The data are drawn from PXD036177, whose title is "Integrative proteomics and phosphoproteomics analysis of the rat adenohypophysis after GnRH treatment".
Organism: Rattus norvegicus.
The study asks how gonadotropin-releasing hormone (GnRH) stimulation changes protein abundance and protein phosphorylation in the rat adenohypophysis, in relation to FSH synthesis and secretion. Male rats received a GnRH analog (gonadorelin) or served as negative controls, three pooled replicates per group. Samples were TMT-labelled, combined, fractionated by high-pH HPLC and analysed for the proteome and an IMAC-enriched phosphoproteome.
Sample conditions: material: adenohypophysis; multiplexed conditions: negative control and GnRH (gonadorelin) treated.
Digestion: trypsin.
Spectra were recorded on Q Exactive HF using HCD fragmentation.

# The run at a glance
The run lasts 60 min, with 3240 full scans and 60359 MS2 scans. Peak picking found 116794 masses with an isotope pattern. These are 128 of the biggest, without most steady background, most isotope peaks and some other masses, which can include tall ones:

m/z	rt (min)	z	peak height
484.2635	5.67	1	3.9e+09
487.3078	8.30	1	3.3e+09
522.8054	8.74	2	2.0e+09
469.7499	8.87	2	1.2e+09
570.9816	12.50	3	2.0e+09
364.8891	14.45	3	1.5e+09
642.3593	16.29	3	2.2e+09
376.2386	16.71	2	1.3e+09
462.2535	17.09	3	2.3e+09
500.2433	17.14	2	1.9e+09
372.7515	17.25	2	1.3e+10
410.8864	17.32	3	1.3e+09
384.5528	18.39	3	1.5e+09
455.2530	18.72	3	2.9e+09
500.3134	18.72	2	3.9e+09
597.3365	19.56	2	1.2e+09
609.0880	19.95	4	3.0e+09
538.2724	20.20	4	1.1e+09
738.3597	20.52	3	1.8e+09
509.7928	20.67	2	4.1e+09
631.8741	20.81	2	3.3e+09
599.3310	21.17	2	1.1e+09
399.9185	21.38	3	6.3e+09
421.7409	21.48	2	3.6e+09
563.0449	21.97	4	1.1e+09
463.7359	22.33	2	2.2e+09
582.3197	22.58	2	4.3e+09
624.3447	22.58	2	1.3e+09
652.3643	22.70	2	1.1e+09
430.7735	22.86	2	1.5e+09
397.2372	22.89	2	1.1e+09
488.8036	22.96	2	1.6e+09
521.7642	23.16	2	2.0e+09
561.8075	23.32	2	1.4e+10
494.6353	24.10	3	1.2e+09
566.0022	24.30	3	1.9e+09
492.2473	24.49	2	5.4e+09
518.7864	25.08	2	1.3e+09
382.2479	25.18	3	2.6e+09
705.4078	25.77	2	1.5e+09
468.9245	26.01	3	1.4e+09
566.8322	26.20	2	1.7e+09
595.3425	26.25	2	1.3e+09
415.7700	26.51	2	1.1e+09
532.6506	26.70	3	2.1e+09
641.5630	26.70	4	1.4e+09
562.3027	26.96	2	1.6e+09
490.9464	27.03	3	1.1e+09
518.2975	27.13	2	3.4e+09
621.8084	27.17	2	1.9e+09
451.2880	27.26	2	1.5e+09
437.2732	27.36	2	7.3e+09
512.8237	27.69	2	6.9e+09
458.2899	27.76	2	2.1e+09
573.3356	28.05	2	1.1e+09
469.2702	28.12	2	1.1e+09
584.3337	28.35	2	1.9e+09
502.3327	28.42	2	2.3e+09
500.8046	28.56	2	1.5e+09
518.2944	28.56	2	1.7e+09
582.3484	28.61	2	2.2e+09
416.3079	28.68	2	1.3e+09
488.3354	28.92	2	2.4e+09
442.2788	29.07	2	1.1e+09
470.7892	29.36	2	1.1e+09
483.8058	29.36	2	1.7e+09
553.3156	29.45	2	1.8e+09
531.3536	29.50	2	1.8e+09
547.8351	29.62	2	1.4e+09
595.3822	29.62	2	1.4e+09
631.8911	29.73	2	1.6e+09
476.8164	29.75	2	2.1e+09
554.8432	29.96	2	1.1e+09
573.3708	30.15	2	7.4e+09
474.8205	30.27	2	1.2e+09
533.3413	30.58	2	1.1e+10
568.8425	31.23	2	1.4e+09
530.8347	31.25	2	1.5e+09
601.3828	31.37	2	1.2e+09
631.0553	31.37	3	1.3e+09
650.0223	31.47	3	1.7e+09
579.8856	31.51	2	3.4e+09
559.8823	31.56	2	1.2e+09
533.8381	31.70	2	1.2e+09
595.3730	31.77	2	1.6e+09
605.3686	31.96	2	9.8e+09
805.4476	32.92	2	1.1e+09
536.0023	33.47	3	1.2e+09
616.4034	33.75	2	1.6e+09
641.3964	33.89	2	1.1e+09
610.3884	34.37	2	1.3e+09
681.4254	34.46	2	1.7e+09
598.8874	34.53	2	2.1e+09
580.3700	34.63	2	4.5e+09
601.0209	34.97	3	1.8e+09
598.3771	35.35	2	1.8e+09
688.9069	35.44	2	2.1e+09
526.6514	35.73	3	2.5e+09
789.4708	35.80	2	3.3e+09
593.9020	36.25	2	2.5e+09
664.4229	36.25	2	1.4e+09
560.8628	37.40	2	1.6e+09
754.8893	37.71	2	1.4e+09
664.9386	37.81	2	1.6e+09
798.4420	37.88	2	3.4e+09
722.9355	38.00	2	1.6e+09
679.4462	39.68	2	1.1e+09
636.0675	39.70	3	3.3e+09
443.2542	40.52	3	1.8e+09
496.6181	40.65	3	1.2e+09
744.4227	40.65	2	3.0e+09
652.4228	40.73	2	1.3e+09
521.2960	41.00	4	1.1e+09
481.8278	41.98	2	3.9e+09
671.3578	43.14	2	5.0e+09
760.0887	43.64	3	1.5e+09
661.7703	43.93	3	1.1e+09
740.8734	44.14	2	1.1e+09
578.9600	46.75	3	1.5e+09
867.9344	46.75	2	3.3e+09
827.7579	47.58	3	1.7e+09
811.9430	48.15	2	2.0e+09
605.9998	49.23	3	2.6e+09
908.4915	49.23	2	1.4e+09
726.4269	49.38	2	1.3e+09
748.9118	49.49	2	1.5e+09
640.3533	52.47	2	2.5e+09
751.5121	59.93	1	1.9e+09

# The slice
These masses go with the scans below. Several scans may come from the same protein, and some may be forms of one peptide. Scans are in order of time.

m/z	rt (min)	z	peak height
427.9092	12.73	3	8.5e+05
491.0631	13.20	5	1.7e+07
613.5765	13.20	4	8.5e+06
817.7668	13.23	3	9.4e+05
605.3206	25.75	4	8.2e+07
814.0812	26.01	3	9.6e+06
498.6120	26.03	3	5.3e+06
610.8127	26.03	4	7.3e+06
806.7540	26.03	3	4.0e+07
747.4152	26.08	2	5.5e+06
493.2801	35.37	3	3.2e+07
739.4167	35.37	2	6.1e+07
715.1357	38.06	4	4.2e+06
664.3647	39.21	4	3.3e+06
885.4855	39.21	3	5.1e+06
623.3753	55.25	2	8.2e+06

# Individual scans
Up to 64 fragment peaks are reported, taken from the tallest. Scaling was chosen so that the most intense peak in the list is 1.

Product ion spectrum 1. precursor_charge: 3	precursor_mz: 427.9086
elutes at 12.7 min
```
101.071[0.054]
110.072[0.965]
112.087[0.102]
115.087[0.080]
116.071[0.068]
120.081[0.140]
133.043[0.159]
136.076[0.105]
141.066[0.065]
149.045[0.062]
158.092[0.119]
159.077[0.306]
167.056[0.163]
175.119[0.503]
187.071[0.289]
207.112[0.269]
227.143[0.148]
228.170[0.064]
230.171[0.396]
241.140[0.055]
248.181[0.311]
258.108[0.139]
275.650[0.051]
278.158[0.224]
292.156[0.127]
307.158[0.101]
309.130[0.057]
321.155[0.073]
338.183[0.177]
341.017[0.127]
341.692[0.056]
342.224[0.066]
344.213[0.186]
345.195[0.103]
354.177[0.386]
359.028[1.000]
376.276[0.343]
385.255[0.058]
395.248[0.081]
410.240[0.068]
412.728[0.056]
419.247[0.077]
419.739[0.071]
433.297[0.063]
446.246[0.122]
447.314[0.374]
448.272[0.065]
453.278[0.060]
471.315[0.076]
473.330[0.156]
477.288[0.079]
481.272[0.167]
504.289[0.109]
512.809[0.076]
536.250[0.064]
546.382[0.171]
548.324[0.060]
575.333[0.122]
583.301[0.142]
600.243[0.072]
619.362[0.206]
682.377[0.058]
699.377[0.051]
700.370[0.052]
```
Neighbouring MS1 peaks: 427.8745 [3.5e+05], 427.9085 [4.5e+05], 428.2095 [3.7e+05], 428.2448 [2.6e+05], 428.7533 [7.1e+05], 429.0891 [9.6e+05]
ID: DAAAVGNHVAK(tmt)
Estimated confidence: 0.99
Interpreted peaks: y1 at 376.28 | y2 at 447.31 | y3 at 546.38 | y4(2+) at 342.22 | y7(2+) at 477.29 | y8(2+) at 512.81 | y9(2+) at 548.32 | b2 at 187.07 | b3 at 258.11 | y6-NH3(2+) at 419.25 | y10-NH3(2+) at 575.33 | a2 at 159.08 | int(GNH) at 309.13 | imm. H at 110.07 | whole tag at 230.17

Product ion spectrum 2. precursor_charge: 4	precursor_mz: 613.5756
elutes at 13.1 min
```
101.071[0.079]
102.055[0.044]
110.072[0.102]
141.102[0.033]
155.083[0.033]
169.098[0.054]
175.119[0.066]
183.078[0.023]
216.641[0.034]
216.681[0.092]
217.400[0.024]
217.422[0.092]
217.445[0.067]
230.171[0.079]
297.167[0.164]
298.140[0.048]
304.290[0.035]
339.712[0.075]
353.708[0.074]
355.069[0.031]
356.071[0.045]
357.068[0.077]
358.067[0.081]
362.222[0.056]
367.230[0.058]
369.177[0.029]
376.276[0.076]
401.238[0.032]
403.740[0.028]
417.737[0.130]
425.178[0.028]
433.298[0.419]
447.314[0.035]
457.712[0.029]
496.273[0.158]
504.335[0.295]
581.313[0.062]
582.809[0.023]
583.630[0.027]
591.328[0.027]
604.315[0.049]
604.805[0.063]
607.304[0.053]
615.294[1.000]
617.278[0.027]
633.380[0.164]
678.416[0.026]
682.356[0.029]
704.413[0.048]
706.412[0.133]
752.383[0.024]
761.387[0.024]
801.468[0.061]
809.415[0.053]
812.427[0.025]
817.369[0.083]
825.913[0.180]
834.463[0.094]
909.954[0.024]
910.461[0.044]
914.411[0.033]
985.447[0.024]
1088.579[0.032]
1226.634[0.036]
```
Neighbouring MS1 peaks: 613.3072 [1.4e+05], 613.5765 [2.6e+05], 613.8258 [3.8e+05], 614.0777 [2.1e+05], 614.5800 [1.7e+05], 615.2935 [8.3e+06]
ID: (tmt)-HEPLQPSAHHSAEPAEAGK(tmt)
Estimated confidence: 0.99
Interpreted peaks: y1 at 376.28 | y2 at 433.30 | y3 at 504.34 | y4 at 633.38 | y5 at 704.41 | y6 at 801.47 | y6(2+) at 401.24 | y9 at 1088.58 | y14(2+) at 809.42 | b1 at 367.23 | b2 at 496.27 | b3(2+) at 297.17 | b4 at 706.41 | b4(2+) at 353.71 | b5 at 834.46 | b5(2+) at 417.74 | b9 at 1226.63 | b10(2+) at 682.36 | b12(2+) at 761.39 | b13(2+) at 825.91 | b15(2+) at 909.95 | y10-H2O(2+) at 604.32 | y10-NH3(2+) at 604.81 | b12-H2O(2+) at 752.38 | a4 at 678.42 | int(PA-CO) at 141.10 | int(PA) at 169.10 | int(AEP) at 298.14 | int(AEPA) at 369.18 | int(HSAE) at 425.18 | int(PSAHHS) at 617.28 | imm. Q at 101.07 | imm. E at 102.06 | imm. H at 110.07 | whole tag at 230.17 | b15(2+) iso1 at 910.46

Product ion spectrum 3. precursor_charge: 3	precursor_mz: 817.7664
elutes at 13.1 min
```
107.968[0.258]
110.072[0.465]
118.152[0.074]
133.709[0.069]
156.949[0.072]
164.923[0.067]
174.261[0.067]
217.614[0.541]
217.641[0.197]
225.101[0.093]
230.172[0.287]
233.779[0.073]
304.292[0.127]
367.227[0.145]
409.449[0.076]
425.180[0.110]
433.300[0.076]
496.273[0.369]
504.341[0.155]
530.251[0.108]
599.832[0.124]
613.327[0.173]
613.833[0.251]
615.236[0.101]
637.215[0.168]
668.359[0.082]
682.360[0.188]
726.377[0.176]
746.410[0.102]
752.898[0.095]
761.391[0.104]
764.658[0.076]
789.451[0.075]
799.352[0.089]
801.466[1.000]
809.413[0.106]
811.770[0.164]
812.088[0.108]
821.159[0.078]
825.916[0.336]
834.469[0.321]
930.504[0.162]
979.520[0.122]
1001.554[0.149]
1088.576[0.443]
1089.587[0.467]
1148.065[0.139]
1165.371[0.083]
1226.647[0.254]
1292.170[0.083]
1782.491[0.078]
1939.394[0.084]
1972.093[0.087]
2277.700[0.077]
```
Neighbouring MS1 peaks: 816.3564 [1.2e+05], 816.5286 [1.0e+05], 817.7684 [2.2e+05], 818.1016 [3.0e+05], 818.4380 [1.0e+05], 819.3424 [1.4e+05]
Same neutral mass as scan 2, at another charge and at about the same time. Recurring here: that scan's b10(2+), b12(2+), b13(2+), y2, y3, y6, y9 and y14(2+).
ID: (tmt)-HEPLQPSAHHSAEPAEAGK(tmt)
Estimated confidence: 0.99
Interpreted peaks: y2 at 433.30 | y3 at 504.34 | y6 at 801.47 | y7 at 930.50 | y8 at 1001.55 | y9 at 1088.58 | y10(2+) at 613.33 | y14(2+) at 809.41 | b1 at 367.23 | b2 at 496.27 | b5 at 834.47 | b8 at 1089.59 | b9 at 1226.65 | b9(2+) at 613.83 | b10(2+) at 682.36 | b12(2+) at 761.39 | b13(2+) at 825.92 | prec-H2O(3+) at 811.77 | prec-NH3(3+) at 812.09 | int(HS) at 225.10 | int(HSAE) at 425.18 | int(PSAHH) at 530.25 | imm. H at 110.07 | whole tag at 230.17

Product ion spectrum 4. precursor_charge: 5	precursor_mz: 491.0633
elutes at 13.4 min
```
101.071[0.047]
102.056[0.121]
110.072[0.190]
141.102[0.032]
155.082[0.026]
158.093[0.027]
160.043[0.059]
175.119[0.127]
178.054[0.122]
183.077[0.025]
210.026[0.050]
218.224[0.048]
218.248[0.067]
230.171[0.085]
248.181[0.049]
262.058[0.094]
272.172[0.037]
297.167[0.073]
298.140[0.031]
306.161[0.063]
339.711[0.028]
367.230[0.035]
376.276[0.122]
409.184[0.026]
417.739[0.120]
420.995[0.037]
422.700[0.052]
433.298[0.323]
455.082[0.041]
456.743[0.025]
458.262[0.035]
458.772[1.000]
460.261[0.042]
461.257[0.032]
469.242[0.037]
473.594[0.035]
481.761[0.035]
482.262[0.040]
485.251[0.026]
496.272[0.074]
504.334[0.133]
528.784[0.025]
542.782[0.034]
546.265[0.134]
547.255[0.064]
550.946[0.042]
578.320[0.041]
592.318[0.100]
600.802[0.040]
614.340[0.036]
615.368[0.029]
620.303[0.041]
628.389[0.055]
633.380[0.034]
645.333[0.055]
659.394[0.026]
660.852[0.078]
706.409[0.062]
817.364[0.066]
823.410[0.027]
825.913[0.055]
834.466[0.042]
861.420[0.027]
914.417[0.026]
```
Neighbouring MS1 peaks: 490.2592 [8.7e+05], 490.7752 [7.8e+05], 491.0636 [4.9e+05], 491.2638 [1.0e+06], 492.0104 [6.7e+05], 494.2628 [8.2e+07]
Same neutral mass as scan 3, in a different charge state and at about the same time. Shared peaks include that scan's b1, b2, b5, b13(2+), y2 and y3.
ID: (tmt)-HEPLQPSAHHSAEPAEAGK(tmt)
Estimated confidence: 0.99
Interpreted peaks: y1 at 376.28 | y2 at 433.30 | y3 at 504.33 | y4 at 633.38 | b1 at 367.23 | b2 at 496.27 | b3(2+) at 297.17 | b4 at 706.41 | b5 at 834.47 | b5(2+) at 417.74 | b13(2+) at 825.91 | b13(3+) at 550.95 | y4-H2O at 615.37 | int(AEP) at 298.14 | imm. Q at 101.07 | imm. E at 102.06 | imm. H at 110.07 | whole tag at 230.17

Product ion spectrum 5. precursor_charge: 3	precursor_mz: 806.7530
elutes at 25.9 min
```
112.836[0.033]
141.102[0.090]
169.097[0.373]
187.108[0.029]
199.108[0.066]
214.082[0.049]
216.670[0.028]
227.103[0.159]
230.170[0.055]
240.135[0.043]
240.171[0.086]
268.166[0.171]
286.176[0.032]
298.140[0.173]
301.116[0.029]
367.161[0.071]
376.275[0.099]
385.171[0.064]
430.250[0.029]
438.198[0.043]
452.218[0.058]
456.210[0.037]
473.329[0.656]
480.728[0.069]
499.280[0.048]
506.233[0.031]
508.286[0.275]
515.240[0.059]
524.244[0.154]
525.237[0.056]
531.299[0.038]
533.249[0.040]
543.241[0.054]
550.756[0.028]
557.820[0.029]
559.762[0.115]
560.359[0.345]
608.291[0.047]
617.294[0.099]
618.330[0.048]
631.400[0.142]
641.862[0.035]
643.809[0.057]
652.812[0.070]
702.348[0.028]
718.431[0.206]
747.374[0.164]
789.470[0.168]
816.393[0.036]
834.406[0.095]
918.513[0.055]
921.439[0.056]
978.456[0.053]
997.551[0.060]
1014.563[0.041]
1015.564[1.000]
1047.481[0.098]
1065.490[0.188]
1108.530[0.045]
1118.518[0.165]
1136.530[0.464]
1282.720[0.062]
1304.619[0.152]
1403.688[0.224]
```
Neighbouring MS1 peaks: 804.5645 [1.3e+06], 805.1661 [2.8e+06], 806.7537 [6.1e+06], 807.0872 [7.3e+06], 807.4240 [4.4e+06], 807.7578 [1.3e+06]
ID: (tmt)-AETSESSGSAPAVPEASASPK(tmt)
Estimated confidence: 0.99
Interpreted peaks: y1 at 376.28 | y2 at 473.33 | y3 at 560.36 | y4 at 631.40 | y5 at 718.43 | y6 at 789.47 | y7 at 918.51 | y8 at 1015.56 | y8(2+) at 508.29 | y9(2+) at 557.82 | y11 at 1282.72 | y11(2+) at 641.86 | b2 at 430.25 | b3 at 531.30 | b4 at 618.33 | b5 at 747.37 | b6 at 834.41 | b7 at 921.44 | b8 at 978.46 | b9 at 1065.49 | b10 at 1136.53 | b12 at 1304.62 | b13 at 1403.69 | y8-H2O at 997.55 | y8-H2O(2+) at 499.28 | b6-H2O at 816.39 | b9-H2O at 1047.48 | b10-H2O at 1118.52 | a10 at 1108.53 | int(AP-CO) at 141.10 | int(AP) at 169.10 | int(PE-CO) at 199.11 | int(PE) at 227.10 | int(APA) at 240.14 | int(PAV) at 268.17 | int(PEA) at 298.14 | int(PEAS) at 385.17 | int(PEASA) at 456.21 | int(PEASAS) at 543.24 | whole tag at 230.17

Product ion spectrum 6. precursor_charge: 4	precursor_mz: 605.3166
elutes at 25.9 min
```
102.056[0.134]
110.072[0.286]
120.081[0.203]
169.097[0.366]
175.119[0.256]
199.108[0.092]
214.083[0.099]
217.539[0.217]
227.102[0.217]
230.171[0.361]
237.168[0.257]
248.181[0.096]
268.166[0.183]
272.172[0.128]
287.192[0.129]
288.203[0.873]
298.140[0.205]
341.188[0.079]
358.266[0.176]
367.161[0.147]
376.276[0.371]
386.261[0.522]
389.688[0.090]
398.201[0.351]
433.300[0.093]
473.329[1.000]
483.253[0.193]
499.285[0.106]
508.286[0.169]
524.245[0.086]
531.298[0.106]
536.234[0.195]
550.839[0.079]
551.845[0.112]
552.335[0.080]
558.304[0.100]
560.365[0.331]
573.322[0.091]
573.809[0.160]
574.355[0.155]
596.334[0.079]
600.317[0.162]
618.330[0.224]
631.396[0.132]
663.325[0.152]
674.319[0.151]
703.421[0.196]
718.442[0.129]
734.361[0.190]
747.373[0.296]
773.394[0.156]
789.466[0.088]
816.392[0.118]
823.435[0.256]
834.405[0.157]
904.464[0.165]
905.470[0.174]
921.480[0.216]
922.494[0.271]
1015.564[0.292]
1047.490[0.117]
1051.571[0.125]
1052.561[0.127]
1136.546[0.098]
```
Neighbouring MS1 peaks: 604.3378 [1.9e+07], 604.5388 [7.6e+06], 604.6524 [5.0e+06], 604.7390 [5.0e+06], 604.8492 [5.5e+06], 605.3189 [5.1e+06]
Same neutral mass as scan 5, in a different charge state and at about the same time. The peaks in common include scan 5's b6, y1, y2, y3, y4, y6, y8 and y8(2+).
ID: (tmt)-AETSESSGSAPAVPEASASPK(tmt)
Estimated confidence: 0.99
Interpreted peaks: y1 at 376.28 | y2 at 473.33 | y2(2+) at 237.17 | y3 at 560.37 | y4 at 631.40 | y6 at 789.47 | y8 at 1015.56 | y8(2+) at 508.29 | b3 at 531.30 | b4 at 618.33 | b5 at 747.37 | b6 at 834.41 | y1-H2O at 358.27 | y3-NH3(2+) at 272.17 | y8-H2O(2+) at 499.29 | b4-H2O at 600.32 | b6-H2O at 816.39 | b9-H2O at 1047.49 | int(PAV) at 268.17 | int(PEA) at 298.14 | imm. E at 102.06 | whole tag at 230.17

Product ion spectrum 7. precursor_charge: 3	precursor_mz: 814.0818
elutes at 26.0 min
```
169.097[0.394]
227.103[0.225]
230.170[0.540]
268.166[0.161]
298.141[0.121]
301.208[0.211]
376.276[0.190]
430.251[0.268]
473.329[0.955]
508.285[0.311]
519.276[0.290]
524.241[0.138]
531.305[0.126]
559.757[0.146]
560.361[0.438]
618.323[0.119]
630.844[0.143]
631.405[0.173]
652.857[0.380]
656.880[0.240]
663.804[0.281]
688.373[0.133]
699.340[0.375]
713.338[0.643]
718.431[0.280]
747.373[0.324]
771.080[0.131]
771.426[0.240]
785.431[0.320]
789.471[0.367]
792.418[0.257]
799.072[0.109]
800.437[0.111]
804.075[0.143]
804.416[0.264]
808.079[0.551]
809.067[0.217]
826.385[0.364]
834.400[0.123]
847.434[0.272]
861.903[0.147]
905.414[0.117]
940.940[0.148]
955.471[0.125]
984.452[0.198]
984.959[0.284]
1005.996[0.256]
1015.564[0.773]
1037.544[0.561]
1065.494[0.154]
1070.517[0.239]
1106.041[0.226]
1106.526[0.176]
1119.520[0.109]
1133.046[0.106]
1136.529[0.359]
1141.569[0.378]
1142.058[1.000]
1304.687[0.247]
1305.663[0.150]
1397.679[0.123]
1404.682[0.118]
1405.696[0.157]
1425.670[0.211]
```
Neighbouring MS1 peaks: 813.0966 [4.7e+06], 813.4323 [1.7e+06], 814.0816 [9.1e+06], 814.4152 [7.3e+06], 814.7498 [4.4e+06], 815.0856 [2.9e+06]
Compared with scan 6, this peptide measures about 21.99 Da heavier. Recurring here: that scan's b5, b6, y1, y2, y3, y4 and y6. Moved by the same mass, divided by the ion's charge: that scan's y8 to 1037.54, y8(2+) to 519.28.
ID: (tmt)-AETSESSGSAPAVPEASASPK(tmt) plus a sodium ion in place of a proton (+21.982 Da), site not determined
Estimated confidence: 0.90
Interpreted peaks: y1 at 376.28 | y2 at 473.33 | y3 at 560.36 | y4 at 631.41 | y5 at 718.43 | y6 at 789.47 | y8 at 1037.54 | y8(2+) at 519.28 | y11(2+) at 652.86 | y12(2+) at 688.37 | y16(2+) at 847.43 | y18(2+) at 955.47 | y19(2+) at 1006.00 | y20(2+) at 1070.52 | b1 at 301.21 | b2 at 430.25 | b5 at 747.37 | b6 at 834.40 | b9 at 1065.49 | b10 at 1136.53 | prec-H2O(3+) at 808.08 | int(AP) at 169.10 | int(PAV) at 268.17 | whole tag at 230.17

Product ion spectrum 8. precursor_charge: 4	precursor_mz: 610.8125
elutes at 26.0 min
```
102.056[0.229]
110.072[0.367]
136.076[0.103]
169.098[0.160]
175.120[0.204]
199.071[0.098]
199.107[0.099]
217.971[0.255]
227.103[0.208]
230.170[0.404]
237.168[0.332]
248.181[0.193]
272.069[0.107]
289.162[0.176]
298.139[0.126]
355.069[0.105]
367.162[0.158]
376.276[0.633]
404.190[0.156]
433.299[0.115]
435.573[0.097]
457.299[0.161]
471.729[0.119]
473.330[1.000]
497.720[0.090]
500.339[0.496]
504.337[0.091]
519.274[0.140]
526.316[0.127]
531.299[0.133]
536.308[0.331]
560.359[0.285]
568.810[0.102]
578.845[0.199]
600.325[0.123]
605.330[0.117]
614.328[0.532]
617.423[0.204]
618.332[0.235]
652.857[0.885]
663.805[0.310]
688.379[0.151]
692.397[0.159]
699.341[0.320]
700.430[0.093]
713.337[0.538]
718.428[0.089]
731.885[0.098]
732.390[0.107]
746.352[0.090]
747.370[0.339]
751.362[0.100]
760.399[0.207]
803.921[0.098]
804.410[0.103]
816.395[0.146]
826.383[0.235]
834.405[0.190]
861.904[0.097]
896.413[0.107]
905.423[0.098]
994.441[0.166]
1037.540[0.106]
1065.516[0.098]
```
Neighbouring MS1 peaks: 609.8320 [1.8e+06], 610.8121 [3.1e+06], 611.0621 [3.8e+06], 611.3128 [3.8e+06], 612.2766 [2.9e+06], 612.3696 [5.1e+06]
The same neutral mass as scan 7, in a different charge state and at about the same time. Recurring here: scan 7's y1, y2, y3, y5, y8, y8(2+), y11(2+) and y12(2+).
ID: (tmt)-AETSESSGSAPAVPEASASPK(tmt), carrying a sodium ion in place of a proton (+21.982 Da) at an undetermined site
Estimated confidence: 0.90
Interpreted peaks: y1 at 376.28 | y2 at 473.33 | y2(2+) at 237.17 | y3 at 560.36 | y5 at 718.43 | y8 at 1037.54 | y8(2+) at 519.27 | y9(2+) at 568.81 | y11(2+) at 652.86 | y12(2+) at 688.38 | y13(2+) at 731.89 | y14(2+) at 760.40 | y15(2+) at 803.92 | b3 at 531.30 | b4 at 618.33 | b5 at 747.37 | b6 at 834.41 | y5-H2O at 700.43 | b4-H2O at 600.33 | b6-H2O at 816.40 | imm. E at 102.06 | whole tag at 230.17 | y13(2+) iso1 at 732.39

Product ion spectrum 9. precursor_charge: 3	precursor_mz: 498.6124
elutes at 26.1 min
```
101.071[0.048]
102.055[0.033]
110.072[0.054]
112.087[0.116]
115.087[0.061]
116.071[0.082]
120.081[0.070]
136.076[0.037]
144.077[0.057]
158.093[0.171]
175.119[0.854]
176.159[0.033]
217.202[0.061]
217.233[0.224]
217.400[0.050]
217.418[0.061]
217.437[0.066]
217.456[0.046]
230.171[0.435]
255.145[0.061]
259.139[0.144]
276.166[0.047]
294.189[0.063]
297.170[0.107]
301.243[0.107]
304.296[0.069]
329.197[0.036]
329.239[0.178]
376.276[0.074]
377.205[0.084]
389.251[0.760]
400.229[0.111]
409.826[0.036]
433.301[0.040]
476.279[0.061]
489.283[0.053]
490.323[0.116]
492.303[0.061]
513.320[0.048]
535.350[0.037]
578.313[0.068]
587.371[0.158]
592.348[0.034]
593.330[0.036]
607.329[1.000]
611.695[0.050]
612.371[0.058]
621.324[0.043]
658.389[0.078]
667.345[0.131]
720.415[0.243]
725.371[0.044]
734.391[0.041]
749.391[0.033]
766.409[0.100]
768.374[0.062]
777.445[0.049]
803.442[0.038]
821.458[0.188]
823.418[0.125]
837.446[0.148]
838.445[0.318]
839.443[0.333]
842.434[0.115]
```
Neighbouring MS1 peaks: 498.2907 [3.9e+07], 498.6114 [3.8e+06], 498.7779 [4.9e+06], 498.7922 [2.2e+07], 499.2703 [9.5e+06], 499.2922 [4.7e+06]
ID: (tmt)-M(ox)PFQASPGGK(tmt)
Estimated confidence: 0.90
Interpreted peaks: y1 at 376.28 | y2 at 433.30 | y3 at 490.32 | y4 at 587.37 | y4(2+) at 294.19 | b1 at 377.21 | b3 at 621.32 | b4 at 749.39 | y5-NH3(2+) at 329.20 | a3 at 593.33 | imm. Q at 101.07 | imm. F at 120.08 | whole tag at 230.17

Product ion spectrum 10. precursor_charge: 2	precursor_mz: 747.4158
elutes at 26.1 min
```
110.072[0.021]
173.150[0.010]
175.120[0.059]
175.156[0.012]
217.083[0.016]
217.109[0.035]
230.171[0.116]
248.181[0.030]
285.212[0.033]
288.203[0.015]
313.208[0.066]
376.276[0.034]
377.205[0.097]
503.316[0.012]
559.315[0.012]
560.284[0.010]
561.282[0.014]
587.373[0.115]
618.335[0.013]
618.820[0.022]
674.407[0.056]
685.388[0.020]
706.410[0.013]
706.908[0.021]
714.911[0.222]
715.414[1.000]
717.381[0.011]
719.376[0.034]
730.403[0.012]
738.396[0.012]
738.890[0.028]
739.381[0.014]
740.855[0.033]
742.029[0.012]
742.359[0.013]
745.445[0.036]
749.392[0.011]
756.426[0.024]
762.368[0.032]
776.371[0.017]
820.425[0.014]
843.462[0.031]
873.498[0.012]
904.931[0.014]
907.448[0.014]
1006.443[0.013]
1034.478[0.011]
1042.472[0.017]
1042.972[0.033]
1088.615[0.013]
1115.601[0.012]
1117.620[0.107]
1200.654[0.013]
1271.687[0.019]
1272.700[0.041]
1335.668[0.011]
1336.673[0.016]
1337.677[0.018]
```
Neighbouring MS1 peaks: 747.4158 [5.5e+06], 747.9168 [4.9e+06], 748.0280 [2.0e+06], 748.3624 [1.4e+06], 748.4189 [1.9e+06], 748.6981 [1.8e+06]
The same neutral mass as scan 9, at another charge and at about the same time. Recurring here: scan 9's b1, b4, y1 and y4.
ID: (tmt)-M(ox)PFQASPGGK(tmt)
Estimated confidence: 0.99
Interpreted peaks: y1 at 376.28 | y4 at 587.37 | y5 at 674.41 | y6 at 745.45 | y7 at 873.50 | y9 at 1117.62 | y9(2+) at 559.32 | b1 at 377.21 | b4 at 749.39 | b5 at 820.43 | b6 at 907.45 | b4-CH4SO at 685.39 | b5-CH4SO at 756.43 | b6-CH4SO at 843.46 | prec-CH4SO(2+) at 715.41 | prec-NH3(2+) at 738.89 | whole tag at 230.17

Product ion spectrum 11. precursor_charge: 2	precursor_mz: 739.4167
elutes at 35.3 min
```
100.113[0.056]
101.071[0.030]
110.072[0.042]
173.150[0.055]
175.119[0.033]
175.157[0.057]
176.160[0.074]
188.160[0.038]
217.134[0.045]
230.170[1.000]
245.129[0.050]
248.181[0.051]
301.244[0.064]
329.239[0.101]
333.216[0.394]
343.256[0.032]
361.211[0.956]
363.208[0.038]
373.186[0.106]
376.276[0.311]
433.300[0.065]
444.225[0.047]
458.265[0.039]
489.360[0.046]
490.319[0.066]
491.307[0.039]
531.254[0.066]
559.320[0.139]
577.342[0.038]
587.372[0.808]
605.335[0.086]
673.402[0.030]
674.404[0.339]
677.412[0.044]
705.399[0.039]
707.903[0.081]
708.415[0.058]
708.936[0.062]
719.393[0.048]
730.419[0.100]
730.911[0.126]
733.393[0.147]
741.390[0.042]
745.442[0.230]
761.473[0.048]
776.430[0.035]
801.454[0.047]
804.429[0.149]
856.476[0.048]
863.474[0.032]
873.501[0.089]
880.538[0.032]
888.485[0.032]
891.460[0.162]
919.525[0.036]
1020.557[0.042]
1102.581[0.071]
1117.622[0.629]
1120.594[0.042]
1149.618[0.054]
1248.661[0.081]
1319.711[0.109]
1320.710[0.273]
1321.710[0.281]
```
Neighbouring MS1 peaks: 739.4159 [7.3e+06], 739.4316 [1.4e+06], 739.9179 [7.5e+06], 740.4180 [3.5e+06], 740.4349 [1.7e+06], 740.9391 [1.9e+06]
Compared with scan 9, the neutral mass is about 16.00 Da lighter. Recurring here: scan 9's y1, y2, y3 and y4. Shifted by that mass: scan 9's b1 to 361.21, b3 to 605.34, b4 to 733.39.
ID: (tmt)-MPFQASPGGK(tmt)
Estimated confidence: 0.99
Interpreted peaks: y1 at 376.28 | y2 at 433.30 | y3 at 490.32 | y4 at 587.37 | y5 at 674.40 | y6 at 745.44 | y7 at 873.50 | y9 at 1117.62 | y9(2+) at 559.32 | b1 at 361.21 | b2 at 458.27 | b3 at 605.34 | b4 at 733.39 | b5 at 804.43 | b6 at 891.46 | y7-NH3 at 856.48 | a1 at 333.22 | a3 at 577.34 | a4 at 705.40 | a5 at 776.43 | prec-H2O(2+) at 730.42 | int(PF-CO) at 217.13 | int(PF) at 245.13 | int(PFQ) at 373.19 | int(PFQA) at 444.23 | int(PFQAS) at 531.25 | imm. Q at 101.07 | whole tag at 230.17

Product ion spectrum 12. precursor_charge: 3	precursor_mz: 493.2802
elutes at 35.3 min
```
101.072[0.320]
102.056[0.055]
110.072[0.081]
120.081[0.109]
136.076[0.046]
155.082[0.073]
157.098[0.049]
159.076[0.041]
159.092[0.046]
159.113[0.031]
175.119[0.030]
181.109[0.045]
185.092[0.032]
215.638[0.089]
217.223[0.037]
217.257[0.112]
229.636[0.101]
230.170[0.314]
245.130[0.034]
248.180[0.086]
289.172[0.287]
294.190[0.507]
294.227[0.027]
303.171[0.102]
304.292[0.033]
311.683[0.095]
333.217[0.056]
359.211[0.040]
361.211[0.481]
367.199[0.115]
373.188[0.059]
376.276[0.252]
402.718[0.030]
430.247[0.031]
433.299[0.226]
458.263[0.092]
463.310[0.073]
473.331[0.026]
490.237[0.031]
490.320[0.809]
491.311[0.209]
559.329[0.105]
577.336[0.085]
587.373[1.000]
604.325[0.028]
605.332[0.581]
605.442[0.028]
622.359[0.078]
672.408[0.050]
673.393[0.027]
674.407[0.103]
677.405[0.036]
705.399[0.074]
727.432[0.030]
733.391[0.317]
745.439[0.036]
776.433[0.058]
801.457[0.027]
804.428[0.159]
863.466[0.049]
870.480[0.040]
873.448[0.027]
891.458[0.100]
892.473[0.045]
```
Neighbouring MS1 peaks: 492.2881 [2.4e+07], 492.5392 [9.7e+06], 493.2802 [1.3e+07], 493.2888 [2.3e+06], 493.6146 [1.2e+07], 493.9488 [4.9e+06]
The same neutral mass as scan 11, in a different charge state and at about the same time. Recurring here: scan 11's b5, b6, y1, y2, y3, y4, y5 and y6.
ID: (tmt)-MPFQASPGGK(tmt)
Estimated confidence: 0.99
Interpreted peaks: y1 at 376.28 | y2 at 433.30 | y3 at 490.32 | y4 at 587.37 | y4(2+) at 294.19 | y5 at 674.41 | y6 at 745.44 | b1 at 361.21 | b2 at 458.26 | b3 at 605.33 | b4 at 733.39 | b5 at 804.43 | b6 at 891.46 | y6-H2O at 727.43 | b6-H2O at 873.45 | a1 at 333.22 | a3 at 577.34 | a4 at 705.40 | a5 at 776.43 | a6 at 863.47 | int(PG) at 155.08 | int(SP-CO) at 157.10 | int(AS) at 159.08 | int(SP) at 185.09 | int(PF) at 245.13 | int(PFQ) at 373.19 | imm. Q at 101.07 | imm. F at 120.08 | whole tag at 230.17

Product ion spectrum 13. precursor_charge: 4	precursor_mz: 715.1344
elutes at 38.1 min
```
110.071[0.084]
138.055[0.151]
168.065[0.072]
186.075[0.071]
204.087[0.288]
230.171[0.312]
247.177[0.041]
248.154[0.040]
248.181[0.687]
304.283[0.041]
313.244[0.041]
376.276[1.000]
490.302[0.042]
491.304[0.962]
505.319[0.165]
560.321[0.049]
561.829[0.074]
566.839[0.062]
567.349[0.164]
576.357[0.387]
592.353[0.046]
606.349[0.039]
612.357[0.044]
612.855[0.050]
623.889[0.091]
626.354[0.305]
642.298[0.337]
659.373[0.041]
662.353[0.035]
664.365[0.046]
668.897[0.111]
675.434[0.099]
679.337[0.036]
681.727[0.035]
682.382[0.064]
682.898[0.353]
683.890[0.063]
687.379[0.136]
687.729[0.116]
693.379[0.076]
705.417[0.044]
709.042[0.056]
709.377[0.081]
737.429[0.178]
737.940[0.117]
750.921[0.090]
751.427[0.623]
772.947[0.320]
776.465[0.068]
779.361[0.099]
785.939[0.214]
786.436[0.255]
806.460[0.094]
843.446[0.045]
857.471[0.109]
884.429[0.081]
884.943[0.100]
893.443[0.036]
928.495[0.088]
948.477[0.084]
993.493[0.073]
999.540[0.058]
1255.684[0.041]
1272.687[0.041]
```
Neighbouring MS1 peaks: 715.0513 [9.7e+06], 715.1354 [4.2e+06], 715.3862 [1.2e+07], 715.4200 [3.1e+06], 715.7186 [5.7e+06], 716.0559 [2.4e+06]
ID: (tmt)-TQPMVAAAATTTTTTTTTVAEK(tmt) with O-linked sugar of composition HexNAc1 (+203.079 Da); the site is not settled
Estimated confidence: 0.90
Interpreted peaks: y1 at 376.28 | y2 at 505.32 | y3 at 576.36 | y4 at 675.43 | y5 at 776.47 | b4 at 687.38 | b5 at 786.44 | b6 at 857.47 | b7 at 928.50 | b8 at 999.54 | b11 at 1272.69 | a4 at 659.37 | HexNAc fragment oxonium at 138.06 | HexNAc-2H2O oxonium at 168.07 | HexNAc-H2O oxonium at 186.08 | HexNAc oxonium at 204.09 | Y0(4+) at 664.37 | whole tag at 230.17

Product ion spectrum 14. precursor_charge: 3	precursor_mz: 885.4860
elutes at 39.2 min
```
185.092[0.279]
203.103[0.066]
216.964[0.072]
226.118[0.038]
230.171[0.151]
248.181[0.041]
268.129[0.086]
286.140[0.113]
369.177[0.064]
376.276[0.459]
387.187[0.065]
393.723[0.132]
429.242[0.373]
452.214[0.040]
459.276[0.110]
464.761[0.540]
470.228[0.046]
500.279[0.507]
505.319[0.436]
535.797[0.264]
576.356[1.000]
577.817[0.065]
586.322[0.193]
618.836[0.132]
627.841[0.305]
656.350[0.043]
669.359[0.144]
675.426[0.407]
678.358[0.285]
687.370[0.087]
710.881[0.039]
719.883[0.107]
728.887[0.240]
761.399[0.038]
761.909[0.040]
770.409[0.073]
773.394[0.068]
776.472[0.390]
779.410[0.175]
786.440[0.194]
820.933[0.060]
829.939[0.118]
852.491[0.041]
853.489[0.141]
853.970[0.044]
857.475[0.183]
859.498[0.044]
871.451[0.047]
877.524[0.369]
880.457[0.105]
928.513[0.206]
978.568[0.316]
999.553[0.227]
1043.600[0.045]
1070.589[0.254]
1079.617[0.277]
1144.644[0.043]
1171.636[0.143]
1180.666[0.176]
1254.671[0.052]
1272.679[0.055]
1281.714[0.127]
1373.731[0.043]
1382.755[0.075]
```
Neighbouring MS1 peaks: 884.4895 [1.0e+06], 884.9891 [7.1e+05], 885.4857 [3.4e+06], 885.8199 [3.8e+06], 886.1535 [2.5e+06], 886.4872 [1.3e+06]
ID: (tmt)-TQPMVAAAATTTTTTTTTVAEK(tmt)
Estimated confidence: 0.99
Interpreted peaks: y1 at 376.28 | y2 at 505.32 | y3 at 576.36 | y4 at 675.43 | y5 at 776.47 | y6 at 877.52 | y7 at 978.57 | y8 at 1079.62 | y9 at 1180.67 | y10 at 1281.71 | y11 at 1382.76 | b2 at 459.28 | b4 at 687.37 | b5 at 786.44 | b6 at 857.48 | b7 at 928.51 | b8 at 999.55 | b9 at 1070.59 | b10 at 1171.64 | b11 at 1272.68 | b12 at 1373.73 | b4-H2O at 669.36 | b11-H2O at 1254.67 | int(TT-H2O) at 185.09 | int(TT) at 203.10 | int(QP) at 226.12 | whole tag at 230.17

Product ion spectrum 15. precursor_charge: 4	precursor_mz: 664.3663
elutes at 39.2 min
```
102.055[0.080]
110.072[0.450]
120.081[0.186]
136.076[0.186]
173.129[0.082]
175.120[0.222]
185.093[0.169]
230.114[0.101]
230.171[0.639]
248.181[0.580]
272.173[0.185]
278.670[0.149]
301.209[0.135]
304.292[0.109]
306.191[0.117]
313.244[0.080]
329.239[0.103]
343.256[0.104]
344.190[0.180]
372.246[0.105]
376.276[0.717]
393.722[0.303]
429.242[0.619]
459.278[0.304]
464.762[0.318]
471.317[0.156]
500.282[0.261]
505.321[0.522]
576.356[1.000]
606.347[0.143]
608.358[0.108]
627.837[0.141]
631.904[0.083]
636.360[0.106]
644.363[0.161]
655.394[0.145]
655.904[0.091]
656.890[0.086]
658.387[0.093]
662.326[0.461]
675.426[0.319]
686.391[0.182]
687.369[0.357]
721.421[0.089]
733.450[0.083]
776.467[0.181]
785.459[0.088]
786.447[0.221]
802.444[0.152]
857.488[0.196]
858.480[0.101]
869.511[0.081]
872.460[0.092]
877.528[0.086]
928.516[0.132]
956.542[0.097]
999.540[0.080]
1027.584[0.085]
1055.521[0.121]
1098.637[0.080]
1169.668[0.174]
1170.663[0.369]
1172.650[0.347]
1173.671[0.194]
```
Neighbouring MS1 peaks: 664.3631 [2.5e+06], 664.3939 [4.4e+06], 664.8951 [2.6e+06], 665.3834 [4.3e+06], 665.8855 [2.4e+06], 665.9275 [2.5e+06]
Same neutral mass as scan 14, at another charge and at about the same time. The peaks in common include scan 14's b7, b8, y1, y2, y3, y4, y5 and y6.
ID: (tmt)-TQPMVAAAATTTTTTTTTVAEK(tmt)
Estimated confidence: 0.99
Interpreted peaks: y1 at 376.28 | y2 at 505.32 | y3 at 576.36 | y4 at 675.43 | y5 at 776.47 | y6 at 877.53 | b2 at 459.28 | b4 at 687.37 | b5 at 786.45 | b6 at 857.49 | b7 at 928.52 | b8 at 999.54 | y4-NH3 at 658.39 | imm. E at 102.06 | whole tag at 230.17

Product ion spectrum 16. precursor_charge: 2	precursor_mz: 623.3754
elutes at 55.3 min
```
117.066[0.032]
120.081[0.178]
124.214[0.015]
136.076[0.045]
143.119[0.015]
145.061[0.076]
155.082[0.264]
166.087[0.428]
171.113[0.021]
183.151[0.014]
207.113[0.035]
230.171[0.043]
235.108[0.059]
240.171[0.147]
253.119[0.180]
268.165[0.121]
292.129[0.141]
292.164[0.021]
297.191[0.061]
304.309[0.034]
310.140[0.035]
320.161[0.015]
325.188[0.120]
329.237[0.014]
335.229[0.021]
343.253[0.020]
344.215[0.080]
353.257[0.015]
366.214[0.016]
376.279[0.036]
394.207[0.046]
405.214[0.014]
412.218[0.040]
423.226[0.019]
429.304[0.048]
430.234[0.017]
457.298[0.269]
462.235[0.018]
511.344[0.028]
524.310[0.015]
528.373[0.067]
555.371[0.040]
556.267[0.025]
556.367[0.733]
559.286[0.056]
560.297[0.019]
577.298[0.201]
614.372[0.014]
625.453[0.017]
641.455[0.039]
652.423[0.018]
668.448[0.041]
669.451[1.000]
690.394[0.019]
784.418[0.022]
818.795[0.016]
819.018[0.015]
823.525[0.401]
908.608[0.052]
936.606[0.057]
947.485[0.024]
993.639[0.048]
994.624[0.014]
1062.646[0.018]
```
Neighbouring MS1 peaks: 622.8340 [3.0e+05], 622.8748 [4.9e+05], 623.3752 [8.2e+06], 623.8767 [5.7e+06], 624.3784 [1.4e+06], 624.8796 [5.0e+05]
ID: (tmt)-NLVLPGIGSF
Estimated confidence: 0.99
Interpreted peaks: y1 at 166.09 | y2 at 253.12 | y3 at 310.14 | y4 at 423.23 | y6 at 577.30 | b1 at 344.22 | b2 at 457.30 | b3 at 556.37 | b4 at 669.45 | b6 at 823.53 | b7 at 936.61 | b8 at 993.64 | y2-H2O at 235.11 | y3-H2O at 292.13 | y4-H2O at 405.21 | y5-H2O at 462.24 | y6-H2O at 559.29 | b4-NH3 at 652.42 | b9-H2O at 1062.65 | a2 at 429.30 | a3 at 528.37 | a4 at 641.46 | prec-H2O(2+) at 614.37 | int(GS-CO) at 117.07 | int(GI-CO) at 143.12 | int(GS) at 145.06 | int(PG) at 155.08 | int(GI) at 171.11 | int(LPG) at 268.17 | int(PGIG) at 325.19 | int(PGIGS) at 412.22 | imm. F at 120.08 | whole tag at 230.17

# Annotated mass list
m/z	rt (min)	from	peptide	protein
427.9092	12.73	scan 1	DAAAVGNHVAK(tmt)	Nae1
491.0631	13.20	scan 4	(tmt)-HEPLQPSAHHSAEPAEAGK(tmt)	Mecp2
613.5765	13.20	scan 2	(tmt)-HEPLQPSAHHSAEPAEAGK(tmt)	Mecp2
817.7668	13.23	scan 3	(tmt)-HEPLQPSAHHSAEPAEAGK(tmt)	Mecp2
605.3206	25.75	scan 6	(tmt)-AETSESSGSAPAVPEASASPK(tmt)	Mecp2
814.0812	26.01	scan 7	(tmt)-AETSESSGSAPAVPEASASPK(tmt) with a sodium ion in place of a proton (+21.982 Da) (unlocalised)	Mecp2
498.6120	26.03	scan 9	(tmt)-M(ox)PFQASPGGK(tmt)	Mecp2
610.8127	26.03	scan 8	(tmt)-AETSESSGSAPAVPEASASPK(tmt) + a sodium ion in place of a proton (+21.982 Da) (site open)	Mecp2
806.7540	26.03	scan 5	(tmt)-AETSESSGSAPAVPEASASPK(tmt)	Mecp2
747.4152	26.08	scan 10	(tmt)-M(ox)PFQASPGGK(tmt)	Mecp2
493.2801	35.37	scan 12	(tmt)-MPFQASPGGK(tmt)	Mecp2
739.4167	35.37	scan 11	(tmt)-MPFQASPGGK(tmt)	Mecp2
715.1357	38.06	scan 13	(tmt)-TQPMVAAAATTTTTTTTTVAEK(tmt) with O-linked sugar of composition HexNAc1 (+203.079 Da); the site is not settled	Mecp2
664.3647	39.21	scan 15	(tmt)-TQPMVAAAATTTTTTTTTVAEK(tmt)	Mecp2
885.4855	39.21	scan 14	(tmt)-TQPMVAAAATTTTTTTTTVAEK(tmt)	Mecp2
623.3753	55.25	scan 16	(tmt)-NLVLPGIGSF	Nae1

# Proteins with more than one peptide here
- Scans 1 and 16: 2 peptides of NEDD8-activating enzyme E1 regulatory subunit (Nae1, Q9Z1A5). These scans cover residues 48-57 and 353-363 of its 534 residues.
- Scans 2, 3, 4, 5, 6, 7, 8, 9, 10, 11, 12, 13, 14 and 15: 4 peptides of Methyl-CpG-binding protein 2 (Mecp2, Q00566). These scans cover residues 43-82, 224-233 and 434-455 of its 492 residues.